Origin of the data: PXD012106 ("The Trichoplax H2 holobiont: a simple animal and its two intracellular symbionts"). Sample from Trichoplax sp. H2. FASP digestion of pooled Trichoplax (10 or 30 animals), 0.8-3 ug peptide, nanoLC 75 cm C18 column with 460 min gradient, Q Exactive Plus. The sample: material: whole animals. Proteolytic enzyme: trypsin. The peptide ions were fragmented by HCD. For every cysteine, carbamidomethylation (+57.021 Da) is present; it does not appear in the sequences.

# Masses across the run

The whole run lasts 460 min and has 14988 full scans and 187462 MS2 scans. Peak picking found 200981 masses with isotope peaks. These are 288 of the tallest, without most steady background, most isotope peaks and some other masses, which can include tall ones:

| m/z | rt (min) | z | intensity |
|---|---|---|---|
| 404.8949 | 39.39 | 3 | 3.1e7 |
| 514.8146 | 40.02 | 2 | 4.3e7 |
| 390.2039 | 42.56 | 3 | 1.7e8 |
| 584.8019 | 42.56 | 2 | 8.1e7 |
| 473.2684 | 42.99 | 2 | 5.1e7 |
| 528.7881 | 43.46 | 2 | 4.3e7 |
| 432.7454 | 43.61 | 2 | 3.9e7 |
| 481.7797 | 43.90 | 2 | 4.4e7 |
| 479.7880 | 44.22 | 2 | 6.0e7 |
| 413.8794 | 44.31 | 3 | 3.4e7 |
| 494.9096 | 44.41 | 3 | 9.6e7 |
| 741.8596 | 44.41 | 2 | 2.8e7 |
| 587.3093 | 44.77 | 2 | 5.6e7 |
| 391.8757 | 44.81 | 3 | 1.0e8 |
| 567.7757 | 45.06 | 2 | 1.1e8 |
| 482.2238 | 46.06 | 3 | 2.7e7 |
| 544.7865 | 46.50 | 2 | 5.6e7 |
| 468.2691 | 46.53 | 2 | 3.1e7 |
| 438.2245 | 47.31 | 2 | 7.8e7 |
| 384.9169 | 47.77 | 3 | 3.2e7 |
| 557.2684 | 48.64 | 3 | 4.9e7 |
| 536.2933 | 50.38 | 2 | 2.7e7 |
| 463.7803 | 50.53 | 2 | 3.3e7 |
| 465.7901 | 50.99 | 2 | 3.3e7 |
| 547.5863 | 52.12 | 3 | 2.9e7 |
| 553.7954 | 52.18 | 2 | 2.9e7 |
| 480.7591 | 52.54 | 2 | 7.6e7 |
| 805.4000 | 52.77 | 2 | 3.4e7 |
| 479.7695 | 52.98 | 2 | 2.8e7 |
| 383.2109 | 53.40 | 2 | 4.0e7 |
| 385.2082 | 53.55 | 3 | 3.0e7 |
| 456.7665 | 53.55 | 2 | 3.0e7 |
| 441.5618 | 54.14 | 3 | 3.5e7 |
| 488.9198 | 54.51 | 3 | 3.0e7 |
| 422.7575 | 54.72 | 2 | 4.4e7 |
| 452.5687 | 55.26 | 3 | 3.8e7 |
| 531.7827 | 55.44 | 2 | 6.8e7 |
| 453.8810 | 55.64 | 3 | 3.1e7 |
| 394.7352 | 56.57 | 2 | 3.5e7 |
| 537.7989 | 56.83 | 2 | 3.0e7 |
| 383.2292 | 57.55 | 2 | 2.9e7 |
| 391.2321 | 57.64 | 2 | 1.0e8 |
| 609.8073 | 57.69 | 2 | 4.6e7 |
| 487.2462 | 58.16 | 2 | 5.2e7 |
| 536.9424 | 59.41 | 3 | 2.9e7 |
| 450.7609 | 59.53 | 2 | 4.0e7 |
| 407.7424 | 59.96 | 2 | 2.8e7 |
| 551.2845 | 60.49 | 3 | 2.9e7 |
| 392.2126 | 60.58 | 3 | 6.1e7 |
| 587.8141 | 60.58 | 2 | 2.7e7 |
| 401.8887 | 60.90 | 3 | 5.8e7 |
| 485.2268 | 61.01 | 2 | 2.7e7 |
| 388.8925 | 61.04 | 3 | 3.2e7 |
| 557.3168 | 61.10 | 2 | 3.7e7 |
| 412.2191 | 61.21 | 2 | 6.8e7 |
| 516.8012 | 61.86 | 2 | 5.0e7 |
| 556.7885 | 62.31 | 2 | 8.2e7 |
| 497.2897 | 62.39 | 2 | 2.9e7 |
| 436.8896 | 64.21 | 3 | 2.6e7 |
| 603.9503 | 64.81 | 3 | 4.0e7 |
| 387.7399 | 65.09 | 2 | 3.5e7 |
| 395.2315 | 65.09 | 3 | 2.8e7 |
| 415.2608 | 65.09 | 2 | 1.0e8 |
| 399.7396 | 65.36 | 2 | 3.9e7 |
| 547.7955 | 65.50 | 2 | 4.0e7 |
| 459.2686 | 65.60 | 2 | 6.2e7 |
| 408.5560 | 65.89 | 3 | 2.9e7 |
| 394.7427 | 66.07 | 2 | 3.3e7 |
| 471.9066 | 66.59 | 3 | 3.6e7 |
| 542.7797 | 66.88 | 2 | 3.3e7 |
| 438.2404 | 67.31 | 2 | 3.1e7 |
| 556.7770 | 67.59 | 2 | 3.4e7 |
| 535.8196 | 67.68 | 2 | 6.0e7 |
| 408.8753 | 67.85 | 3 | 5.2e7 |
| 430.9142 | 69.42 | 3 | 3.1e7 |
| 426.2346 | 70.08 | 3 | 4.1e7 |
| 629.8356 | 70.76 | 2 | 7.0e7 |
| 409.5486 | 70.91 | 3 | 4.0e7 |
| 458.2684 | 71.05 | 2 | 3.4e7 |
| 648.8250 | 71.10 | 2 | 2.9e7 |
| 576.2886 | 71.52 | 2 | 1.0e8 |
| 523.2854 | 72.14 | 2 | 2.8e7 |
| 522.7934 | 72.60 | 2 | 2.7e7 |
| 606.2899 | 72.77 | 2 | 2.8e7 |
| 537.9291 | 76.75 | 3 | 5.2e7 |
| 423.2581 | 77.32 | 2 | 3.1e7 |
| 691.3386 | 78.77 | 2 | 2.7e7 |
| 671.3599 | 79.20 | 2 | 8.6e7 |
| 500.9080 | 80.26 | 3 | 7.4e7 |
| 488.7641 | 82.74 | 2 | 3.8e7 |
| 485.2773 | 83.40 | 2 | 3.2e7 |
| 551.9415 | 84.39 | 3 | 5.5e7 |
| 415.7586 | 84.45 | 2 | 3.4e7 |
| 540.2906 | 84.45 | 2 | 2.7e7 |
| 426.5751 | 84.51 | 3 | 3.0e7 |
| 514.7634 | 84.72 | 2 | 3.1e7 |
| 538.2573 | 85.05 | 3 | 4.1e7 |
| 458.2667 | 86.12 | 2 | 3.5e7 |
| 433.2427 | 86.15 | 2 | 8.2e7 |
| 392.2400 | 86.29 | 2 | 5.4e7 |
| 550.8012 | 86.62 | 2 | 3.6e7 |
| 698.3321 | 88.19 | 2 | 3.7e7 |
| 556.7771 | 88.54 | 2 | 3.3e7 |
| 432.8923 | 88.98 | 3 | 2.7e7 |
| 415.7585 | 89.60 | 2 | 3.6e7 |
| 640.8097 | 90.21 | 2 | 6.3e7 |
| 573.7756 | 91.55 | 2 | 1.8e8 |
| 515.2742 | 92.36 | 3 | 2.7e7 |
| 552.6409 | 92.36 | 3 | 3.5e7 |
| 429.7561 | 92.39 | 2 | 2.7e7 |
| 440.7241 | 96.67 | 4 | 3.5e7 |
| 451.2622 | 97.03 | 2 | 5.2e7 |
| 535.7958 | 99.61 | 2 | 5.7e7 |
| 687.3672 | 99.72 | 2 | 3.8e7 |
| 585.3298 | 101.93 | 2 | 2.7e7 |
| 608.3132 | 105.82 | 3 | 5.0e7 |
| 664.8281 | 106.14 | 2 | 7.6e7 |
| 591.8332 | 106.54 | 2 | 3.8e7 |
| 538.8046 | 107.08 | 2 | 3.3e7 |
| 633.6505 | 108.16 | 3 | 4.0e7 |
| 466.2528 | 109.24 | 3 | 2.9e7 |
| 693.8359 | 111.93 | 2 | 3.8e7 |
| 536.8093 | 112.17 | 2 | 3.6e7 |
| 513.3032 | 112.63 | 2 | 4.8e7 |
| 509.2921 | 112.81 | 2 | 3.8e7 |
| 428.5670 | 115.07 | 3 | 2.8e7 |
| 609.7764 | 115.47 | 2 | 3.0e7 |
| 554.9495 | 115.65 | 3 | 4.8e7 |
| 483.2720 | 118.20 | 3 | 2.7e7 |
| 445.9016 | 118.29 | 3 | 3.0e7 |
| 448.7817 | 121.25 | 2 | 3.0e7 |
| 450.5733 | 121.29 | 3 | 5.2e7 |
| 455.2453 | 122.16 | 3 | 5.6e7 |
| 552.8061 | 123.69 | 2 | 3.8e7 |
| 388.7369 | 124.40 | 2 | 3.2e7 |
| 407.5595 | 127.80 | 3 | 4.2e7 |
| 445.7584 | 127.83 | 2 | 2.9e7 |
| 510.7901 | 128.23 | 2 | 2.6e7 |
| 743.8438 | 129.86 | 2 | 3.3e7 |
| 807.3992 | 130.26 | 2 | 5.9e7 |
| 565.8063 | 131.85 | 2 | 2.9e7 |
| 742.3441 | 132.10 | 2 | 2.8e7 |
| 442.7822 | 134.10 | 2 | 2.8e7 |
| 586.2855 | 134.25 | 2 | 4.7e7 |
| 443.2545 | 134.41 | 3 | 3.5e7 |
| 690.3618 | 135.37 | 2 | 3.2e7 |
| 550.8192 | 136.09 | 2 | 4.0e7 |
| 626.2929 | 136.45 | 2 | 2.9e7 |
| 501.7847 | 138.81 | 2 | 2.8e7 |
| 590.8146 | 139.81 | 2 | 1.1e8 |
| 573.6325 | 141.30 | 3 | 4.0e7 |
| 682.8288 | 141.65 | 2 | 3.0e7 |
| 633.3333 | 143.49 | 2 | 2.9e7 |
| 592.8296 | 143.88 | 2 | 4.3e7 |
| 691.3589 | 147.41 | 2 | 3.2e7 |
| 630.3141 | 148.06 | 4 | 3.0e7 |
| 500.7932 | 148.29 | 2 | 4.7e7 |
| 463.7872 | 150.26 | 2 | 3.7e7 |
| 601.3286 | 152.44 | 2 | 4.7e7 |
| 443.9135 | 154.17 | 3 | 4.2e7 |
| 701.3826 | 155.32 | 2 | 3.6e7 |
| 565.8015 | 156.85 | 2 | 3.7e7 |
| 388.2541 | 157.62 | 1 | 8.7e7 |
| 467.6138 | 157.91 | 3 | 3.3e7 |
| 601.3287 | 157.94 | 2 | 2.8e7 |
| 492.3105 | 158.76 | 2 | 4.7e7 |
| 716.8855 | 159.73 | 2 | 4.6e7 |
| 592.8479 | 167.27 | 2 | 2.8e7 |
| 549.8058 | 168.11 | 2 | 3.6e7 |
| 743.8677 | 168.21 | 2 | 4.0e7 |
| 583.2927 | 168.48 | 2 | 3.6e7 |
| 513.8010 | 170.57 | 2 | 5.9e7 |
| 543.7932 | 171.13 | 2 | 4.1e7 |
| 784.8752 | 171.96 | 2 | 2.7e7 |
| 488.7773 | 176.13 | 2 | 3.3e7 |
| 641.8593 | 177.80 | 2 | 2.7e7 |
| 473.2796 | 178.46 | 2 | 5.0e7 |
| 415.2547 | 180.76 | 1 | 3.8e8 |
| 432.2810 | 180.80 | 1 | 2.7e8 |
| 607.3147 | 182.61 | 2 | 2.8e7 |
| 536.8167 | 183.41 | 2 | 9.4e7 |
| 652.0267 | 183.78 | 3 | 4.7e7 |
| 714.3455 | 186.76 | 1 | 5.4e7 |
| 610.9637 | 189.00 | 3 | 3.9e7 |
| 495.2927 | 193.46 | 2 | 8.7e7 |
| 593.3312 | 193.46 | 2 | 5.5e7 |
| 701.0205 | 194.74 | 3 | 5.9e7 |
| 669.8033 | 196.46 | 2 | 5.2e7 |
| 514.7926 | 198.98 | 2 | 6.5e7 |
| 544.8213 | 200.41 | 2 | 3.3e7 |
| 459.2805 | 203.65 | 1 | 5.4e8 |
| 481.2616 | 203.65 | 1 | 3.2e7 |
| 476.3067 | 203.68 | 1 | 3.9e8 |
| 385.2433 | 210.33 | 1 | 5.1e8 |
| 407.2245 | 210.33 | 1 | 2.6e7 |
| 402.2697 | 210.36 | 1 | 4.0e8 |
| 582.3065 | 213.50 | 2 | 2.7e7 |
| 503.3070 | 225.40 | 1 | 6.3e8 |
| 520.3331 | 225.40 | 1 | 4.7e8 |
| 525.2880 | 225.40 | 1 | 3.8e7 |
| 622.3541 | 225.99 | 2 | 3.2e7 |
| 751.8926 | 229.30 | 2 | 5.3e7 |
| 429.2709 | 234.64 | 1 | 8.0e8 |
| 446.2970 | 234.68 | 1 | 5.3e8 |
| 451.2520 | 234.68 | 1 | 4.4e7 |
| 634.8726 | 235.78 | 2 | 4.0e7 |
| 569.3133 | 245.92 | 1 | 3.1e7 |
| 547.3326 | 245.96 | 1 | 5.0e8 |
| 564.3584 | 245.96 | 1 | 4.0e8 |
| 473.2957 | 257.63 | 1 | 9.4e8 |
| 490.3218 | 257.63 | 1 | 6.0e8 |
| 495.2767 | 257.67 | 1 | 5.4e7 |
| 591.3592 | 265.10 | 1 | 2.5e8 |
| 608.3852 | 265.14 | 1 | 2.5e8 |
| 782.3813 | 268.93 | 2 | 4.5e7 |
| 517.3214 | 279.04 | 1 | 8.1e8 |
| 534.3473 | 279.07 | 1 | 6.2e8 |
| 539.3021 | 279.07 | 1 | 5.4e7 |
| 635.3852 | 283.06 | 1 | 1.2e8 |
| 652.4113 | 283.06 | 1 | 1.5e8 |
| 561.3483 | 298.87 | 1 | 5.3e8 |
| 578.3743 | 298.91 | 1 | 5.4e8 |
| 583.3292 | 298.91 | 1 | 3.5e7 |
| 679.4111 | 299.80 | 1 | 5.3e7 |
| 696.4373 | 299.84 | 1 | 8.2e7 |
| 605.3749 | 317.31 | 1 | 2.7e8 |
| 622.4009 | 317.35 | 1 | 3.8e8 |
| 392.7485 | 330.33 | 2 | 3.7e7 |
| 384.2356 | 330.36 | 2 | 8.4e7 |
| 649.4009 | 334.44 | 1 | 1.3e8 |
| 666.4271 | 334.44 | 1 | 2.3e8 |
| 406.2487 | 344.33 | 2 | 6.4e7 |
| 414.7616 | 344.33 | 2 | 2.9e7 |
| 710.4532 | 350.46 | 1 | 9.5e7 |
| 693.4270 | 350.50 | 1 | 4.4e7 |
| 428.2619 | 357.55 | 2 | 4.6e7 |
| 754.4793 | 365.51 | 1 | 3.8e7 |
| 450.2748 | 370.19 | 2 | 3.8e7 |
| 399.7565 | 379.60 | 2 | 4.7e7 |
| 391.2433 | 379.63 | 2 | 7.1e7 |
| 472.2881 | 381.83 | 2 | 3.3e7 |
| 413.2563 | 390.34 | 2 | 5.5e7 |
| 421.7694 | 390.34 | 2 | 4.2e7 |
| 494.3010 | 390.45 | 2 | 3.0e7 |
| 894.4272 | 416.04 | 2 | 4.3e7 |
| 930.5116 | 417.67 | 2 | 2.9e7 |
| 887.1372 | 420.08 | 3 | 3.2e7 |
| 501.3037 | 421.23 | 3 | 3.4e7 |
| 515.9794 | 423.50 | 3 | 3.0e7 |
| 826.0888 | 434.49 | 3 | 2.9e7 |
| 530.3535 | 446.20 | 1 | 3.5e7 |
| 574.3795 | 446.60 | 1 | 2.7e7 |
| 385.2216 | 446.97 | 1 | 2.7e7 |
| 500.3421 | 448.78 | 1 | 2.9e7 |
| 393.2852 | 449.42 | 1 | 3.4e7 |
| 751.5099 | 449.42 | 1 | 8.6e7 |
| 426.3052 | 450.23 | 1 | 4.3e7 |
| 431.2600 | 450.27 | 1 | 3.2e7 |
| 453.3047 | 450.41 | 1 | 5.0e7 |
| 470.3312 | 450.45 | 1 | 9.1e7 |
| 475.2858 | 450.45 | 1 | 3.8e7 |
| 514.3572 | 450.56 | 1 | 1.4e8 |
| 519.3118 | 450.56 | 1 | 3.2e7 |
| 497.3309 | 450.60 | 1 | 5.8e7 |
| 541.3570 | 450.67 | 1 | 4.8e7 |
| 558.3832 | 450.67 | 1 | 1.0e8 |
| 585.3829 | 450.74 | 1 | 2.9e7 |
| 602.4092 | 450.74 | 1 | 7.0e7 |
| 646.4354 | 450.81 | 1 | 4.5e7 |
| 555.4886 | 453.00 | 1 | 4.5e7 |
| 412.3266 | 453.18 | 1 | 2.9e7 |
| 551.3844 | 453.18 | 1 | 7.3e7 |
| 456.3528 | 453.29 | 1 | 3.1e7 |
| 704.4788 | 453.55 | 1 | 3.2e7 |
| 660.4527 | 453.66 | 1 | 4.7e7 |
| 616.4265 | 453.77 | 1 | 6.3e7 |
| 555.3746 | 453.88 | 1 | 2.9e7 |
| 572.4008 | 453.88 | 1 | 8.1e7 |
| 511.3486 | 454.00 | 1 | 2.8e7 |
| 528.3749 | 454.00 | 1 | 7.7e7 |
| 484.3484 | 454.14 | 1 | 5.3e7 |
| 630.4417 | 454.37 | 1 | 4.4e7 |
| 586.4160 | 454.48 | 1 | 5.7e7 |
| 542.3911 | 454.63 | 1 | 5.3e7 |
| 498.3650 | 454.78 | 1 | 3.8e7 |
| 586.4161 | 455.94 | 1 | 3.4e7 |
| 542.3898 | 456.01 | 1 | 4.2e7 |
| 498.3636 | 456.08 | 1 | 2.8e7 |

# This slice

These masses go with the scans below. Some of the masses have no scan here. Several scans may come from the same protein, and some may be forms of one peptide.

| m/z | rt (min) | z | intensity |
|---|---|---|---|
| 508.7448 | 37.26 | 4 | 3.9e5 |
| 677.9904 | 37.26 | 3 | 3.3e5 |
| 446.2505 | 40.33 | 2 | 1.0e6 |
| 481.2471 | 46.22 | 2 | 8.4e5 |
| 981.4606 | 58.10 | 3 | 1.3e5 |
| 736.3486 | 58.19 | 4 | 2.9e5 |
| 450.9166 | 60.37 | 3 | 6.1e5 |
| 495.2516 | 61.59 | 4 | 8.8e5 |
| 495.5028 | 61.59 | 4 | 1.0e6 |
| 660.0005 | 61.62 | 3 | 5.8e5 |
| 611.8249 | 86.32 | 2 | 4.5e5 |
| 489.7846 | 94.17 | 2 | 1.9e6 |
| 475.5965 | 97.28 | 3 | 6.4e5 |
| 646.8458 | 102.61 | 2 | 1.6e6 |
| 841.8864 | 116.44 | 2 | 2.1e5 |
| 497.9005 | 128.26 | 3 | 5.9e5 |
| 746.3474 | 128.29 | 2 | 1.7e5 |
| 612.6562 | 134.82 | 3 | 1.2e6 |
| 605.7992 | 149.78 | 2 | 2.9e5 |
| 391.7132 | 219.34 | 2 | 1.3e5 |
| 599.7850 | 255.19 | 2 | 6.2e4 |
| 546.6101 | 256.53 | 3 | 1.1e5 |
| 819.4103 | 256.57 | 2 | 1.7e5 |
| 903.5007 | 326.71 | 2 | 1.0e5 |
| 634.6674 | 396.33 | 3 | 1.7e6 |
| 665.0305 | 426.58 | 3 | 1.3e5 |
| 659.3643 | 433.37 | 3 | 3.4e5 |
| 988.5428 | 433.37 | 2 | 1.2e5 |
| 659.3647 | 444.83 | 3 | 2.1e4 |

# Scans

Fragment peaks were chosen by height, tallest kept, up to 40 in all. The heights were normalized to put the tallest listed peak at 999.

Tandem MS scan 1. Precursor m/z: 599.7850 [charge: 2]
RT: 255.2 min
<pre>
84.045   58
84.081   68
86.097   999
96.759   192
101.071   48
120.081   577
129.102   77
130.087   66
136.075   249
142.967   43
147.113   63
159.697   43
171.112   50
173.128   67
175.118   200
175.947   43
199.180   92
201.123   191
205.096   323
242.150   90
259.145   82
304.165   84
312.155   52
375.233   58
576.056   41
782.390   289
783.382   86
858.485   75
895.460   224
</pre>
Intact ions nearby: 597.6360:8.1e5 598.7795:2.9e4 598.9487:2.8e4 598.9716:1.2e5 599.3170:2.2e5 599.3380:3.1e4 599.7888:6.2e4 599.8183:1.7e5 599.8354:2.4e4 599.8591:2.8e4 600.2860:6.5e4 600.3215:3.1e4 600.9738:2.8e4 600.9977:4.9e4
Candidate peptides: unknown

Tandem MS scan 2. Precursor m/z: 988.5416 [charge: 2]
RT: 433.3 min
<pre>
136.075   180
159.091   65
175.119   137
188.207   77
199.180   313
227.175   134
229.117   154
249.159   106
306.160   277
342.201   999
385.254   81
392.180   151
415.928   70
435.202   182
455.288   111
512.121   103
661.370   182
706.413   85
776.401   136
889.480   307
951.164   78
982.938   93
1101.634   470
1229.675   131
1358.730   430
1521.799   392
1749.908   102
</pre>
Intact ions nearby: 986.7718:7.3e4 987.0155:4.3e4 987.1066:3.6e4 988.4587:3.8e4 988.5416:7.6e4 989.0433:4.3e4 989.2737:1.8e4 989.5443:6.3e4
Candidate peptides:
1. LIDLYEQIVIDLIEMR, probability 99%
Protein: WD40 repeat-containing protein SMU1 (TRIADDRAFT_52324, B3RHZ1, Trichoplax adhaerens)
Ion assignments: 342.201 -> b3; 1101.634 -> y9; 1358.730 -> y11; 1521.799 -> y12; 199.180 -> a2; 889.480 -> y7; 306.160 -> y2; 435.202 -> y3; 661.370 -> y5; 136.075 -> imm Y; 229.117 -> int ID; 392.180 -> int DLY; 175.119 -> y1; 776.401 -> y6; 227.175 -> b2; 455.288 -> b4; 1749.908 -> y14

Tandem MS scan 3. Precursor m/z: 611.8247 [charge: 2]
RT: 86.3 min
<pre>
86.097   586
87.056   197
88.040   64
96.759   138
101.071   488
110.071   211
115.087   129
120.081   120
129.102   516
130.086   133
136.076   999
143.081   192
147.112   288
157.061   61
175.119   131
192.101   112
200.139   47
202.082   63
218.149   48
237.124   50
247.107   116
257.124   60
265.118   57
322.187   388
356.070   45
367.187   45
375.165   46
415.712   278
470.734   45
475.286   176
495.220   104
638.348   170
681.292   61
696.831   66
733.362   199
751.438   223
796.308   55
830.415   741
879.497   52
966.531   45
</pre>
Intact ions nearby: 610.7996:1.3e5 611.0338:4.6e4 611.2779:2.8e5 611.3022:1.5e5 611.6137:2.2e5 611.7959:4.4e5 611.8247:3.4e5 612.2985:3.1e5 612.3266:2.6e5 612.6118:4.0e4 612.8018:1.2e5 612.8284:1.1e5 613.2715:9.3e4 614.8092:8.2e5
Candidate peptides:
1. AANSQLYSQIK, probability 99%
Protein: THO complex subunit 2 (TRIADDRAFT_56575, B3RYJ0, Trichoplax adhaerens)
Ion assignments: 136.076 -> imm Y; 86.097 -> imm L/I; 129.102 -> y1-H2O; 101.071 -> imm Q; 147.112 -> y1; 751.438 -> y6; 87.056 -> imm N; 143.081 -> b2; 475.286 -> y4; 638.348 -> y5; 130.086 -> y1-NH3; 115.087 -> a2; 202.082 -> int NS; 257.124 -> b3; 879.497 -> y7; 966.531 -> y8

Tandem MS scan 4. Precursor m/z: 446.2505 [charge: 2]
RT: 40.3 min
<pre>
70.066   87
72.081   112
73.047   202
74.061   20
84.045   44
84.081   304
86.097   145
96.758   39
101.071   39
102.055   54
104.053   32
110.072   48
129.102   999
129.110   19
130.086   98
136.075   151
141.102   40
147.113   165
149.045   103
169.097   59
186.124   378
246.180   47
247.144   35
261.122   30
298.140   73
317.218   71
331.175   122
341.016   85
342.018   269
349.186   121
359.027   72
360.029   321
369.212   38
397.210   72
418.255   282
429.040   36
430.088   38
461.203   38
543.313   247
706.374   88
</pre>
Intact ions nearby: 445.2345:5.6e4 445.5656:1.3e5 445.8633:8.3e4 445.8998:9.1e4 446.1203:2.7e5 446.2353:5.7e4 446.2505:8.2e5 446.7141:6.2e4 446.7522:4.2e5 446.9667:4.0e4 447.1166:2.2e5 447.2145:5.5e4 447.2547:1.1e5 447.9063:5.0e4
Candidate peptides: unidentified

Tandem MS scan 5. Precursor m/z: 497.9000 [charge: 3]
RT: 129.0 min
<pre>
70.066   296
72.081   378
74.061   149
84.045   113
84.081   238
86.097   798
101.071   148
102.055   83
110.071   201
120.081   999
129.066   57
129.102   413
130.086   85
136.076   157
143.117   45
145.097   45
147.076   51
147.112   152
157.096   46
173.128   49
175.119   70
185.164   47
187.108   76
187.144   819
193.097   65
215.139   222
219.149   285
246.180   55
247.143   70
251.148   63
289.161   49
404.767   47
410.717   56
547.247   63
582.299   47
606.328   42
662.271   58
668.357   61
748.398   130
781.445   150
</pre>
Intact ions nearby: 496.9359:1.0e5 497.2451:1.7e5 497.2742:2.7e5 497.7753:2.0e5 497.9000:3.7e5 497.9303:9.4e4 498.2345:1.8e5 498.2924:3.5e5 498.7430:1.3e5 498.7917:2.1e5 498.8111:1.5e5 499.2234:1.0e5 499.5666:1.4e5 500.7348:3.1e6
Candidate peptides:
1. LHSPFFTDEENR, probability 99%
Protein: 6-pyruvoyl tetrahydrobiopterin synthase (TRIADDRAFT_63103, B3RSD0, Trichoplax adhaerens)
Ion assignments: 120.081 -> imm F; 86.097 -> imm L/I; 70.066 -> imm P; 110.071 -> imm H; 74.061 -> imm T; 84.045 -> imm E-H2O; 102.055 -> imm E; 175.119 -> y1; 547.247 -> y4; 251.148 -> b2; 662.271 -> y5; 289.161 -> y2; 582.299 -> b5

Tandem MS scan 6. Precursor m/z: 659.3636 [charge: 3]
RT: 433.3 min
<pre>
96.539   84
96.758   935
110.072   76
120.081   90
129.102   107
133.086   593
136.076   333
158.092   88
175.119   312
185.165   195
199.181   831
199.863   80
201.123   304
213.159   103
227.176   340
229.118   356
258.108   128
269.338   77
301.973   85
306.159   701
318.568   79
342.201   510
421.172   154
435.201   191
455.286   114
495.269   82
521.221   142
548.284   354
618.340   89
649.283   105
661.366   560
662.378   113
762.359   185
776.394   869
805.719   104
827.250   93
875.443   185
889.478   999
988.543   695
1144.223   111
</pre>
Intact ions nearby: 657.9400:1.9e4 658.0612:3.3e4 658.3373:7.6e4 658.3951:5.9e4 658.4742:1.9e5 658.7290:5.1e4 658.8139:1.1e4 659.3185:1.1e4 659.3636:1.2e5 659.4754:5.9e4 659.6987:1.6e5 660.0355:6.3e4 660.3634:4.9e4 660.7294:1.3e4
Same neutral mass as scan 2, at another charge and at about the same time. The peaks in common include that scan's b3, b4, y1, y2, y3, y5, y6 and y7.
Candidate peptides:
1. LIDLYEQIVIDLIEMR, probability 99%
Protein: WD40 repeat-containing protein SMU1 (TRIADDRAFT_52324, B3RHZ1, Trichoplax adhaerens)
Ion assignments: 889.478 -> y7; 776.394 -> y6; 199.181 -> a2; 306.159 -> y2; 988.543 -> b8; 661.366 -> y5; 342.201 -> b3; 229.118 -> int ID; 548.284 -> y4; 227.176 -> b2; 136.076 -> imm Y; 175.119 -> y1; 201.123 -> int ID-CO; 185.165 -> int IV-CO; 435.201 -> y3; 875.443 -> b7; 421.172 -> int YEQ; 521.221 -> int DLYE; 258.108 -> int EQ; 455.286 -> b4; 213.159 -> int IV; 618.340 -> b5; 158.092 -> y1-NH3

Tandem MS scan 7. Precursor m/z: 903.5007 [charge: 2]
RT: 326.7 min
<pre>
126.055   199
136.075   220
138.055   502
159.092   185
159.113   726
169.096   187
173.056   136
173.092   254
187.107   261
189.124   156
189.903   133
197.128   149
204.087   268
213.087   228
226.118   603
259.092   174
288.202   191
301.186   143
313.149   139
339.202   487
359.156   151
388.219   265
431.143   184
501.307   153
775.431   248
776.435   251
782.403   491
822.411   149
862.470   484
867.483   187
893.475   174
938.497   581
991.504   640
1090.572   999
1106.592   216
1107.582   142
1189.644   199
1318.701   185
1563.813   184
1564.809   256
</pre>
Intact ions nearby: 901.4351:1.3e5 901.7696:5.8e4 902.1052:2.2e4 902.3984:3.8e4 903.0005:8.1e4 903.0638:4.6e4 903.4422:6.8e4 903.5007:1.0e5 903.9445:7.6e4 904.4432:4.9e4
Candidate peptides: no reliable match
Part of the spectrum fits: SVGDEEVVEFDVLSGPK (2+), giving 187.107 -> b2; 301.186 -> y3; 359.156 -> b4; 388.219 -> y4; 501.307 -> y5; 862.470 -> y8; 991.504 -> y9; 1090.572 -> y10; 1189.644 -> y11

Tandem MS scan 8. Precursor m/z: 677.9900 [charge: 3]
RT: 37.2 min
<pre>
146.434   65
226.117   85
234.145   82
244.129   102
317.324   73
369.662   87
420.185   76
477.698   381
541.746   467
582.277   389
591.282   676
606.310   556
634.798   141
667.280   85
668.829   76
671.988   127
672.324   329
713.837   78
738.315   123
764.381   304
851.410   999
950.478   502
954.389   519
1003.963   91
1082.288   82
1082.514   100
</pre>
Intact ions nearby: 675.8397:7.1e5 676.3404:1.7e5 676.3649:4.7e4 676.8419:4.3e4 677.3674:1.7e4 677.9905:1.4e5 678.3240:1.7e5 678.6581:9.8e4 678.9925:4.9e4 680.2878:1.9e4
Candidate peptides:
1. HRDEEATDKVSGTPSTSSK, probability 99%
Protein: THO complex subunit 2 (TRIADDRAFT_56575, B3RYJ0, Trichoplax adhaerens)
Ion assignments: 851.410 -> y9; 591.282 -> b10^2; 606.310 -> y6; 954.389 -> b8; 950.478 -> y10; 541.746 -> b9^2; 582.277 -> b10-H2O^2; 477.698 -> b8^2; 764.381 -> y8; 634.798 -> b11^2; 671.988 -> parent-H2O^3; 738.315 -> b6; 244.129 -> int DK; 369.662 -> b6^2; 667.280 -> b5; 234.145 -> y2; 713.837 -> b13^2; 420.185 -> b7^2

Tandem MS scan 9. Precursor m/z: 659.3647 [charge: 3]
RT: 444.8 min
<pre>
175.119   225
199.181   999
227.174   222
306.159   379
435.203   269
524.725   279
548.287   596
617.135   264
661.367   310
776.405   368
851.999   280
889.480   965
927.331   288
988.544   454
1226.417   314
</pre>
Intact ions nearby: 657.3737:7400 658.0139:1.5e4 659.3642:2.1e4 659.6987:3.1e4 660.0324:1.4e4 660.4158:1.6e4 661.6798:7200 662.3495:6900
Same precursor as scan 6, but 12 min later. Shared peaks include scan 6's b8, y1, y2, y3, y4, y5, y6 and y7.
Candidate peptides:
1. LIDLYEQIVIDLIEMR, probability 99%
Protein: WD40 repeat-containing protein SMU1 (TRIADDRAFT_52324, B3RHZ1, Trichoplax adhaerens)
Ion assignments: 199.181 -> a2; 889.480 -> y7; 548.287 -> y4; 988.544 -> b8; 306.159 -> y2; 776.405 -> y6; 661.367 -> y5; 435.203 -> y3; 175.119 -> y1; 227.174 -> b2

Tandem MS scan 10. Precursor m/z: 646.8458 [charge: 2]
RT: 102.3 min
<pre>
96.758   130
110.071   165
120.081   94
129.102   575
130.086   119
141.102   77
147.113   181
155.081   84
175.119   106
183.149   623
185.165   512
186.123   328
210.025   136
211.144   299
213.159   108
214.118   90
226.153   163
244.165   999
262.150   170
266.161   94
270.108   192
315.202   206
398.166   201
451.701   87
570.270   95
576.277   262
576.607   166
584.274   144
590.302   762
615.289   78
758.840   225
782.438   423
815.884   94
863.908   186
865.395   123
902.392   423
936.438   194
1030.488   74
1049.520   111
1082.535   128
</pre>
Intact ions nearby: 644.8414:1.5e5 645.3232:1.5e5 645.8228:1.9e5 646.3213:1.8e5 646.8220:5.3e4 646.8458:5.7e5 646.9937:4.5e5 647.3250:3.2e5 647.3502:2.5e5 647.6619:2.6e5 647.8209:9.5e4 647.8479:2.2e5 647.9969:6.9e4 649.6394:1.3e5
Candidate peptides:
1. IPGDQPEQIAPK, probability 99%
Protein: Uncharacterized protein (TRIADDRAFT_37477, B3RU41, Trichoplax adhaerens)
Ion assignments: 244.165 -> y2; 590.302 -> y11^2; 183.149 -> a2; 129.102 -> y1-H2O; 782.438 -> y7; 211.144 -> b2; 315.202 -> y3; 398.166 -> int PGDQ; 270.108 -> int PGD; 147.113 -> y1; 226.153 -> y2-H2O; 1082.535 -> y10; 865.395 -> b8; 130.086 -> y1-NH3; 1049.520 -> b10; 155.081 -> int PG

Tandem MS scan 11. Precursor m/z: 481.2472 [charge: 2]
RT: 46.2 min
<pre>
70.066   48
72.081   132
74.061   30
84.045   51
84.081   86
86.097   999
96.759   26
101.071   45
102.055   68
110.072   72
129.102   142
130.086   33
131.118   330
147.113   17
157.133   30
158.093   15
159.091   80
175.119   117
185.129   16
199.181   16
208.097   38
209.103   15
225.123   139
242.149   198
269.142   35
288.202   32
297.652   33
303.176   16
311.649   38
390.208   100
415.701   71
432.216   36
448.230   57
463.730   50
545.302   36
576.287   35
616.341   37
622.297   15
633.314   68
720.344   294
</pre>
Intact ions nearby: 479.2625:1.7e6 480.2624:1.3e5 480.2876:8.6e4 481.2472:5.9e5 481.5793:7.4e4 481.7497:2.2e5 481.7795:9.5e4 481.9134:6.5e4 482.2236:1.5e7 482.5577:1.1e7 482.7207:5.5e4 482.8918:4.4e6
Candidate peptides:
1. LQSGQCLR, probability 99%
Protein: WD40 repeat-containing protein SMU1 (TRIADDRAFT_52324, B3RHZ1, Trichoplax adhaerens)
Ion assignments: 86.097 -> imm L/I; 720.344 -> y6; 242.149 -> b2; 225.123 -> b2-NH3; 175.119 -> y1; 415.701 -> y7-H2O^2; 633.314 -> y5; 448.230 -> y3; 84.045 -> imm Q-NH3; 101.071 -> imm Q; 576.287 -> y4; 288.202 -> y2; 158.093 -> y1-NH3

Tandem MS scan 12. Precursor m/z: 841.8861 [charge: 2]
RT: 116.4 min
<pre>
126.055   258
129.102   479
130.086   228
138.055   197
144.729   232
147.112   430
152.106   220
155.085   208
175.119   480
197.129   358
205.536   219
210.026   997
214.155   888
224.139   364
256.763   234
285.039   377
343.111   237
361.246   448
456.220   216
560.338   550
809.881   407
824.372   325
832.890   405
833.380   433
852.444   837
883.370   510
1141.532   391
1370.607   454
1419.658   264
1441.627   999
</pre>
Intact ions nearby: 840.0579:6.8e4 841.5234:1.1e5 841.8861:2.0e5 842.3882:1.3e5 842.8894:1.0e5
Candidate peptides:
1. QLADNCEYEAQTLK, probability 99%
Protein: DNA methyltransferase 1-associated protein 1 (TRIADDRAFT_59326, B3S4S3, Trichoplax adhaerens)
Ion assignments: 1441.627 -> y12; 214.155 -> a2; 852.444 -> y7; 560.338 -> y5; 129.102 -> y1-H2O; 1370.607 -> y11; 361.246 -> y3; 833.380 -> parent-NH3^2; 147.112 -> y1; 832.890 -> parent-H2O^2; 1141.532 -> y9; 224.139 -> b2-H2O; 130.086 -> y1-NH3

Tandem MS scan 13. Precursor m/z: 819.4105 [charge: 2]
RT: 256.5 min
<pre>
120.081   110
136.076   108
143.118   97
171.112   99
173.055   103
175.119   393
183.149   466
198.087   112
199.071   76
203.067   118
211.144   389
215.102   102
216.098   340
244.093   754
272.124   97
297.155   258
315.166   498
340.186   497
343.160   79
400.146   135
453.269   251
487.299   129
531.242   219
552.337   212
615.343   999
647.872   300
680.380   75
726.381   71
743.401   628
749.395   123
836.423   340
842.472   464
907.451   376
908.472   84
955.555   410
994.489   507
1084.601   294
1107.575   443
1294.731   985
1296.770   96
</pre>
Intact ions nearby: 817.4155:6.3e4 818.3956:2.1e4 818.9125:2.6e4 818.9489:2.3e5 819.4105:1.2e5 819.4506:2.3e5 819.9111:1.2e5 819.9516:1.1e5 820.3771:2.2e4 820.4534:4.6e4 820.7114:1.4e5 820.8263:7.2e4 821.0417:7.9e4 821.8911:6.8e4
Candidate peptides:
1. DSSQLLSASFDQAIR, probability 99%
Protein: WD40 repeat-containing protein SMU1 (TRIADDRAFT_52324, B3RHZ1, Trichoplax adhaerens)
Ion assignments: 994.489 -> y9; 1107.575 -> y10; 175.119 -> y1; 907.451 -> y8; 836.423 -> y7; 531.242 -> b5; 400.146 -> b4-H2O; 487.299 -> y4; 749.395 -> y6; 203.067 -> b2; 120.081 -> imm F

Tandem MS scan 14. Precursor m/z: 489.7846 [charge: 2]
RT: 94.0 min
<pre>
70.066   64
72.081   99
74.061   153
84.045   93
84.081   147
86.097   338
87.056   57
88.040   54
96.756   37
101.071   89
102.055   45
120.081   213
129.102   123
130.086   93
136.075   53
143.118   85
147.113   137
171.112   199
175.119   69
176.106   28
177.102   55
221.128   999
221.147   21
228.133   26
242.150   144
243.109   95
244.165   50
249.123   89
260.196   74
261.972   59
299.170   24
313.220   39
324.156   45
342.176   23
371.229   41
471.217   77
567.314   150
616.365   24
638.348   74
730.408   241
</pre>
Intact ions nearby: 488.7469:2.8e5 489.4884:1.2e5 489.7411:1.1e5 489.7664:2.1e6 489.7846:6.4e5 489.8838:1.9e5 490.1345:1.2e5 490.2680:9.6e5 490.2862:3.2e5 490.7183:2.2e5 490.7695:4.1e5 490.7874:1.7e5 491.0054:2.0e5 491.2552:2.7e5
Candidate peptides:
1. LGAVAPPEPK, probability 99%
Protein: Uncharacterized protein (TRIADDRAFT_37477, B3RU41, Trichoplax adhaerens)
Ion assignments: 86.097 -> imm L/I; 171.112 -> b2; 567.314 -> y5; 84.081 -> imm K-NH3; 242.150 -> b3; 147.113 -> y1; 129.102 -> y1-H2O; 72.081 -> imm V; 130.086 -> y1-NH3; 84.045 -> imm E-H2O; 143.118 -> a2; 638.348 -> y6; 70.066 -> imm P; 244.165 -> y2; 102.055 -> imm E; 324.156 -> int PPE; 228.133 -> int GAV; 299.170 -> int GAVA

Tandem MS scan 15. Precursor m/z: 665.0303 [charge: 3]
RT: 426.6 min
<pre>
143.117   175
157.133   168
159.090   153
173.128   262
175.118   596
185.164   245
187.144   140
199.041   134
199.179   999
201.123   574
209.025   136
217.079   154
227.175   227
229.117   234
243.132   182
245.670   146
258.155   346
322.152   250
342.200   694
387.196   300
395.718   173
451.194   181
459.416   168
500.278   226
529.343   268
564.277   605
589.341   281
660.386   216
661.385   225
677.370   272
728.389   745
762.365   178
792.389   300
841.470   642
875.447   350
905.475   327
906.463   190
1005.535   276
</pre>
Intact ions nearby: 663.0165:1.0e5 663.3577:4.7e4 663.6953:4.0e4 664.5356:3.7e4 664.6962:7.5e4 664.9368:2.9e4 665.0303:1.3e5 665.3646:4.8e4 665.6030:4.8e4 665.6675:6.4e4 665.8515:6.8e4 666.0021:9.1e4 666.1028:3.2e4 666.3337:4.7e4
Candidate peptides:
1. LIDLYEQIVIDLIEM(+15.99)R with an M+1 precursor, probability 99%
Protein: WD40 repeat-containing protein SMU1 (TRIADDRAFT_52324, B3RHZ1, Trichoplax adhaerens)
Ion assignments: 199.179 -> a2; 728.389 -> y6-CH4SO; 342.200 -> b3; 841.470 -> y7-CH4SO; 564.277 -> y4; 175.118 -> y1; 201.123 -> int ID-CO; 875.447 -> b7; 258.155 -> y2-CH4SO; 905.475 -> y7; 387.196 -> y3-CH4SO; 792.389 -> y6; 677.370 -> y5; 322.152 -> y2; 229.117 -> int ID; 227.175 -> b2; 500.278 -> y4-CH4SO; 243.132 -> int IE; 451.194 -> y3

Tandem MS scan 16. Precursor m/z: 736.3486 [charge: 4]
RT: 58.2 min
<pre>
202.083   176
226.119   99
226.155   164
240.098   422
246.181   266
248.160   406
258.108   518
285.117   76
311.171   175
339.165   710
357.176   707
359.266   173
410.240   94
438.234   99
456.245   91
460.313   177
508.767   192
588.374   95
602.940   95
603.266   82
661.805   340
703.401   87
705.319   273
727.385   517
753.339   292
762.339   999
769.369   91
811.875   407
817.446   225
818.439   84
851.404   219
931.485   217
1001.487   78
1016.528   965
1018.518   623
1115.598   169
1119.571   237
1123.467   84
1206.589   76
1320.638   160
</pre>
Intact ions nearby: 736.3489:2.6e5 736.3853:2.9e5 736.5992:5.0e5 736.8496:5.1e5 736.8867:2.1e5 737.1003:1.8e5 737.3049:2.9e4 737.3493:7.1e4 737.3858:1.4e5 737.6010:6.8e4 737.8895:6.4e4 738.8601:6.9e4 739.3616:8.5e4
Candidate peptides:
1. ASNKPSEHPTSADSNVNSTSNNDQTLVK, probability 99%
Protein: THO complex subunit 2 (TRIADDRAFT_56575, B3RYJ0, Trichoplax adhaerens)
Ion assignments: 762.339 -> b15^2; 1018.518 -> y9; 811.875 -> b16^2; 661.805 -> b13^2; 753.339 -> b15-H2O^2; 705.319 -> b14^2; 246.181 -> y2; 1119.571 -> y10; 817.446 -> y7; 851.404 -> b8; 931.485 -> y8; 460.313 -> y4; 202.083 -> int SN; 359.266 -> y3; 226.155 -> int KP; 1320.638 -> y12; 588.374 -> y5; 703.401 -> y6; 1001.487 -> y9-NH3; 1206.589 -> y11
Looks chimeric with: EQVVPKGEEVETK (2+), giving 248.160 -> y2; 258.108 -> b2; 357.176 -> b3; 456.245 -> b4; 1016.528 -> y9; 1115.598 -> y10

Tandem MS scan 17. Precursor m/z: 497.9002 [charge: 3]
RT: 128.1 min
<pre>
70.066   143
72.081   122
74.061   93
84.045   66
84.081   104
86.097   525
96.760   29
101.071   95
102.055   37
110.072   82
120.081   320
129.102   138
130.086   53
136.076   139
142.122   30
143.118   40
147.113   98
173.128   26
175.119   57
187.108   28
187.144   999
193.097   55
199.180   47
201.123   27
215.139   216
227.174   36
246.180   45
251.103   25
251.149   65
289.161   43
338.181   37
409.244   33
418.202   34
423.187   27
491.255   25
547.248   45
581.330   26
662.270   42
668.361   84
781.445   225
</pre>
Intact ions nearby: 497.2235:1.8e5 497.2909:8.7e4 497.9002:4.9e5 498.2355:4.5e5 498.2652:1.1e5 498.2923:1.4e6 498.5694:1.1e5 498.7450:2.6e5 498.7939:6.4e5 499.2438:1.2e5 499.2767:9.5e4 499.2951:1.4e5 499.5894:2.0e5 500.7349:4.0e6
The same precursor as scan 5. Recurring here: scan 5's b2, y1, y2, y4 and y5.
Candidate peptides:
1. LHSPFFTDEENR, probability 99%
Protein: 6-pyruvoyl tetrahydrobiopterin synthase (TRIADDRAFT_63103, B3RSD0, Trichoplax adhaerens)
Ion assignments: 86.097 -> imm L/I; 120.081 -> imm F; 70.066 -> imm P; 74.061 -> imm T; 110.072 -> imm H; 84.045 -> imm E-H2O; 251.149 -> b2; 175.119 -> y1; 547.248 -> y4; 289.161 -> y2; 662.270 -> y5; 102.055 -> imm E; 338.181 -> b3; 418.202 -> y3
Looks chimeric with: TILSTAYVK (2+), giving 147.113 -> y1; 215.139 -> b2; 246.180 -> y2; 409.244 -> y3; 581.330 -> y5; 668.361 -> y6; 781.445 -> y7

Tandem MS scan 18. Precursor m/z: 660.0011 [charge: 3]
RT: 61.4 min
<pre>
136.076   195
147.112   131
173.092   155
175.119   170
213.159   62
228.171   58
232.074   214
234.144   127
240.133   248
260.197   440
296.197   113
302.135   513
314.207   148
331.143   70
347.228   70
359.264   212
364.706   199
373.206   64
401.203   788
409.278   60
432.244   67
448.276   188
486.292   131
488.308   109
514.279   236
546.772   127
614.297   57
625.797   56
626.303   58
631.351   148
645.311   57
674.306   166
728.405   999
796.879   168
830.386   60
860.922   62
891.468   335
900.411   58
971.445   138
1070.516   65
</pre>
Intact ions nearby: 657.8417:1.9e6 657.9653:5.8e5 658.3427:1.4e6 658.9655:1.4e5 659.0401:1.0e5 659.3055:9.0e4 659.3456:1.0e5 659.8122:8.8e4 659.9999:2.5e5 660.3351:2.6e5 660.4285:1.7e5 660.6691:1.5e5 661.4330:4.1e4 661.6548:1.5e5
Candidate peptides:
1. ASVKGEEEEKYPTQLNR, probability 90%
Protein: WD40 repeat-containing protein SMU1 (TRIADDRAFT_52324, B3RHZ1, Trichoplax adhaerens)
Ion assignments: 728.405 -> y6; 891.468 -> y7; 240.133 -> b3-H2O; 364.706 -> y6^2; 136.076 -> imm Y; 175.119 -> y1; 796.879 -> y13^2; 631.351 -> y5; 860.922 -> y14^2; 830.386 -> b8; 626.303 -> b11^2+i; 625.797 -> b11^2

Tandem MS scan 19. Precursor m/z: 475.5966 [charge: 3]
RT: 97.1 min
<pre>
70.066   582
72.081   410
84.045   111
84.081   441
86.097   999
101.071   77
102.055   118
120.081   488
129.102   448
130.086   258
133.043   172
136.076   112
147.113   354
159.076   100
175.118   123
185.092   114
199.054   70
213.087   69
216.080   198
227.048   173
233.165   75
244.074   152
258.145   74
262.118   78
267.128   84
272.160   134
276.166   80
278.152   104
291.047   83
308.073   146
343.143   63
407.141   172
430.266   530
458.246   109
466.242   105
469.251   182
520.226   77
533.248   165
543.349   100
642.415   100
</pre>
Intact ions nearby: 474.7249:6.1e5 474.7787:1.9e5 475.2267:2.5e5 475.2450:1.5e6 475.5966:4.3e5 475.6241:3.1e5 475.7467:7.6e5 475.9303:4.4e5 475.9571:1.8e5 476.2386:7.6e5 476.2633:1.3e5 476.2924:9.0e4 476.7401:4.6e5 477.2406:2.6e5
Candidate peptides:
1. ERPPDTEIVIQK, probability 60%
Protein: THO complex subunit 2 (TRIADDRAFT_56575, B3RYJ0, Trichoplax adhaerens), if the peptide is right
Ion assignments: 86.097 -> imm L/I; 70.066 -> imm P; 129.102 -> y1-H2O; 84.081 -> imm K-NH3; 72.081 -> imm V; 147.113 -> y1; 130.086 -> y1-NH3; 102.055 -> a1; 84.045 -> imm E-H2O; 466.242 -> int RPPD; 101.071 -> imm Q; 258.145 -> y2-NH3
Looks chimeric with: CM(+15.99)VIPSVK (2+), giving 308.073 -> b2; 407.141 -> b3; 430.266 -> y4; 520.226 -> b4; 543.349 -> y5; 642.415 -> y6

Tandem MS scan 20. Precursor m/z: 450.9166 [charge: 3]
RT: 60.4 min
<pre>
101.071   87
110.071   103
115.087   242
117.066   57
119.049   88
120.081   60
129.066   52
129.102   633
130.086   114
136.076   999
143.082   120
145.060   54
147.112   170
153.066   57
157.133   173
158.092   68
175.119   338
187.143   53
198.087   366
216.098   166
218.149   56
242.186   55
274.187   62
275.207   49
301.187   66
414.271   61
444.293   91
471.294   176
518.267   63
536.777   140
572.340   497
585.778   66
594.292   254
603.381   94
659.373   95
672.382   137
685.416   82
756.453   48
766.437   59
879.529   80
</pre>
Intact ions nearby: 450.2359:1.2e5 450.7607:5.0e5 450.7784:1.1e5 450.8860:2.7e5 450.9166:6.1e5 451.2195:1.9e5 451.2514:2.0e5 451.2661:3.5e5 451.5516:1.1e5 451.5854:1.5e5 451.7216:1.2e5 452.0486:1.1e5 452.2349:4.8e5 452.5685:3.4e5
Against scan 3, the neutral mass is about 128.09 Da heavier. Recurring here: scan 3's b2 and y1. Shifted by that mass: scan 3's y4 to 603.381 (y5 here), y6 to 879.529 (y7 here).
Candidate peptides:
1. AANSQLYSQIKK, probability 99%
Protein: THO complex subunit 2 (TRIADDRAFT_56575, B3RYJ0, Trichoplax adhaerens)
Ion assignments: 136.076 -> imm Y; 129.102 -> y1-H2O; 115.087 -> a2; 147.112 -> y1; 143.082 -> b2; 130.086 -> y1-NH3; 603.381 -> y5; 101.071 -> imm Q; 879.529 -> y7; 275.207 -> y2
Looks chimeric with: GSAITGPVAK (2+), giving 145.060 -> b2; 216.098 -> b3; 218.149 -> y2; 414.271 -> y4; 471.294 -> y5; 572.340 -> y6

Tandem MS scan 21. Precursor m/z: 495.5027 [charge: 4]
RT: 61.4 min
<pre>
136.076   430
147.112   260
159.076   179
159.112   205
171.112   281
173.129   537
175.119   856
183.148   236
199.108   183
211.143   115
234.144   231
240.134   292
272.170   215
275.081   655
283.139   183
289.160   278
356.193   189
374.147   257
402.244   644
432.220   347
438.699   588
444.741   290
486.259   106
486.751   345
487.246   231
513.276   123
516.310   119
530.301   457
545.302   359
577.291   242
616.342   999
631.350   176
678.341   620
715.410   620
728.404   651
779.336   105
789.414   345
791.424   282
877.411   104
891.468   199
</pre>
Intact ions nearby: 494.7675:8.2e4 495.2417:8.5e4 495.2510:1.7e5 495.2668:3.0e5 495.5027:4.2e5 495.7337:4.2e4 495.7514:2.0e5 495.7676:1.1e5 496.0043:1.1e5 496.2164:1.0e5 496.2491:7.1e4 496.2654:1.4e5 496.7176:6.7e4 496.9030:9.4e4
Candidate peptides:
1. ASVKGEEEEKYPTQLNR with an M+1 precursor, probability 99%
Protein: WD40 repeat-containing protein SMU1 (TRIADDRAFT_52324, B3RHZ1, Trichoplax adhaerens)
Ion assignments: 175.119 -> y1; 728.404 -> y6; 402.244 -> y3; 530.301 -> y4; 136.076 -> imm Y; 240.134 -> b3-H2O; 289.160 -> y2; 891.468 -> y7; 356.193 -> y6-NH3^2; 159.076 -> b2; 631.350 -> y5; 513.276 -> y4-NH3

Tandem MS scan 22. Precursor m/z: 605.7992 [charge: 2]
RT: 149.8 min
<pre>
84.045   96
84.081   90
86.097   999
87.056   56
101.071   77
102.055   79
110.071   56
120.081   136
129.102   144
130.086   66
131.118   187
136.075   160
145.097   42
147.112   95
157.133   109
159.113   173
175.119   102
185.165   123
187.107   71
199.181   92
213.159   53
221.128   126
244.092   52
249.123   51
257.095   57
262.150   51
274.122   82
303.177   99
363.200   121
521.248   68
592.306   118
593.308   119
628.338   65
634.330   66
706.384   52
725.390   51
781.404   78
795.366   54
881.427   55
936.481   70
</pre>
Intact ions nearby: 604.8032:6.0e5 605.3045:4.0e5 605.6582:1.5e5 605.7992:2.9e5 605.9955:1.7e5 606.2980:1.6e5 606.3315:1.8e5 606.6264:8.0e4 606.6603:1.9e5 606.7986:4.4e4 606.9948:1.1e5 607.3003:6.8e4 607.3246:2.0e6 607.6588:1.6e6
Candidate peptides:
1. SVDQFIVCSR, probability 99%
Protein: WD40 repeat-containing protein SMU1 (TRIADDRAFT_52324, B3RHZ1, Trichoplax adhaerens)
Ion assignments: 86.097 -> imm L/I; 159.113 -> a2; 120.081 -> imm F; 175.119 -> y1; 84.045 -> imm Q-NH3; 781.404 -> y6; 101.071 -> imm Q; 187.107 -> b2; 521.248 -> y4; 634.330 -> y5; 262.150 -> y2

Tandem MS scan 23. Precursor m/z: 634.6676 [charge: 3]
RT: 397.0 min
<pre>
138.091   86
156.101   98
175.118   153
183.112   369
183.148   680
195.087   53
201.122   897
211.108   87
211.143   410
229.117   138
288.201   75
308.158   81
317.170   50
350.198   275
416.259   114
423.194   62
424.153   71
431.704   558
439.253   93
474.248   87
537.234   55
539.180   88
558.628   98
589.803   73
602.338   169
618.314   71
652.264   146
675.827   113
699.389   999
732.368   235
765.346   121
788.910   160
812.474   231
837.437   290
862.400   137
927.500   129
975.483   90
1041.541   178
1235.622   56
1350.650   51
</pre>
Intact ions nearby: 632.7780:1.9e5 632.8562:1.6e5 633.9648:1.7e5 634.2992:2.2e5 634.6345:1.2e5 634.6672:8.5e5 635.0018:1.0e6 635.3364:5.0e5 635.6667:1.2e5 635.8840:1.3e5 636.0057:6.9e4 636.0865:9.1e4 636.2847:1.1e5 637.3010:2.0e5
Candidate peptides: no reliable match

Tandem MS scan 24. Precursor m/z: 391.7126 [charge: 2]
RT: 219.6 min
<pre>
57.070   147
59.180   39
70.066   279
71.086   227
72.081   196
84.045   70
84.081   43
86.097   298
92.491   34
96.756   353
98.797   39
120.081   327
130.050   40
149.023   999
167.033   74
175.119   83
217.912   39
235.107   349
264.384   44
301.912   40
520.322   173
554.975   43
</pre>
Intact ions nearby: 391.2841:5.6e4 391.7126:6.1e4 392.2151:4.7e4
Candidate peptides:
1. SFTSGKR, probability 40%
Protein: WD40 repeat-containing protein SMU1 (TRIADDRAFT_52324, B3RHZ1, Trichoplax adhaerens), if the peptide is right
Ion assignments: 235.107 -> b2; 120.081 -> imm F; 175.119 -> y1; 84.081 -> imm K-NH3

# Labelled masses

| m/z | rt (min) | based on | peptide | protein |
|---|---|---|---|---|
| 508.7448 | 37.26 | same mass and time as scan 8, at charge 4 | HRDEEATDKVSGTPSTSSK | THO complex subunit 2 (B3RYJ0) |
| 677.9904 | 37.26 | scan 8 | HRDEEATDKVSGTPSTSSK | THO complex subunit 2 (B3RYJ0) |
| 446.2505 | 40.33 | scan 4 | no label | - |
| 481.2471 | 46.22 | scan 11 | LQSGQCLR | WD40 repeat-containing protein SMU1 (B3RHZ1) |
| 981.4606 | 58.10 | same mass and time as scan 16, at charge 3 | ASNKPSEHPTSADSNVNSTSNNDQTLVK | THO complex subunit 2 (B3RYJ0) |
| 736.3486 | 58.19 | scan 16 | ASNKPSEHPTSADSNVNSTSNNDQTLVK | THO complex subunit 2 (B3RYJ0) |
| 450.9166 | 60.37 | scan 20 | AANSQLYSQIKK | THO complex subunit 2 (B3RYJ0) |
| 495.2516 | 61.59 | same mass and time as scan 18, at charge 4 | ASVKGEEEEKYPTQLNR | WD40 repeat-containing protein SMU1 (B3RHZ1) |
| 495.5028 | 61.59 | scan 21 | ASVKGEEEEKYPTQLNR with an M+1 precursor | WD40 repeat-containing protein SMU1 (B3RHZ1) |
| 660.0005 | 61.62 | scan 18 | ASVKGEEEEKYPTQLNR | WD40 repeat-containing protein SMU1 (B3RHZ1) |
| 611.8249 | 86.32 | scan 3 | AANSQLYSQIK | THO complex subunit 2 (B3RYJ0) |
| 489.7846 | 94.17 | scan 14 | LGAVAPPEPK | Uncharacterized protein (B3RU41) |
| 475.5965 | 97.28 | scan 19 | ERPPDTEIVIQK (uncertain) | THO complex subunit 2 (B3RYJ0), if the peptide is right |
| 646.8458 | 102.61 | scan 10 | IPGDQPEQIAPK | Uncharacterized protein (B3RU41) |
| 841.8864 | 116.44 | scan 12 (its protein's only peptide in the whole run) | QLADNCEYEAQTLK | DNA methyltransferase 1-associated protein 1 (B3S4S3) (rests on one peptide) |
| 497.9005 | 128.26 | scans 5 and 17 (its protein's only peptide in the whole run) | LHSPFFTDEENR | 6-pyruvoyl tetrahydrobiopterin synthase (B3RSD0) (rests on one peptide) |
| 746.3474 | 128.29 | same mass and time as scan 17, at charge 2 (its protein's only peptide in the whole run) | LHSPFFTDEENR | 6-pyruvoyl tetrahydrobiopterin synthase (B3RSD0) (rests on one peptide) |
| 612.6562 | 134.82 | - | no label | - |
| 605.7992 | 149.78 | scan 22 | SVDQFIVCSR | WD40 repeat-containing protein SMU1 (B3RHZ1) |
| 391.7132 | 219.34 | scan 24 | SFTSGKR (only a guess) | WD40 repeat-containing protein SMU1 (B3RHZ1), if the peptide is right |
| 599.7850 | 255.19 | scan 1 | no label | - |
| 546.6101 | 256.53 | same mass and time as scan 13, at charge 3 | DSSQLLSASFDQAIR | WD40 repeat-containing protein SMU1 (B3RHZ1) |
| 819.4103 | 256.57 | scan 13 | DSSQLLSASFDQAIR | WD40 repeat-containing protein SMU1 (B3RHZ1) |
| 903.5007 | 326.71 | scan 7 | no label | - |
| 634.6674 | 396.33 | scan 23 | no label | - |
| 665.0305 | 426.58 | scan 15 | LIDLYEQIVIDLIEM(+15.99)R with an M+1 precursor | WD40 repeat-containing protein SMU1 (B3RHZ1) |
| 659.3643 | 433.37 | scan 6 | LIDLYEQIVIDLIEMR | WD40 repeat-containing protein SMU1 (B3RHZ1) |
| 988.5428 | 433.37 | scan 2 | LIDLYEQIVIDLIEMR | WD40 repeat-containing protein SMU1 (B3RHZ1) |
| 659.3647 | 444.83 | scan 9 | LIDLYEQIVIDLIEMR | WD40 repeat-containing protein SMU1 (B3RHZ1) |

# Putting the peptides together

- Scans 2, 6, 9, 11, 13, 15, 18, 21 and 22: 5 peptides of WD40 repeat-containing protein SMU1 (TRIADDRAFT_52324, B3RHZ1, Trichoplax adhaerens). These scans cover residues 73-88, 191-207, 293-300, 318-332 and 409-418 of its 513 residues. Scan 24 may belong here too.
- Scans 3, 8, 16 and 20: 4 peptides of THO complex subunit 2 (TRIADDRAFT_56575, B3RYJ0, Trichoplax adhaerens). These scans cover residues 413-424, 1128-1155 and 1274-1292 of its 1975 residues. Scan 19 may belong here too.
- Scans 10 and 14: 2 peptides of Uncharacterized protein (TRIADDRAFT_37477, B3RU41, Trichoplax adhaerens). These scans cover residues 248-259 and 288-297 of its 500 residues.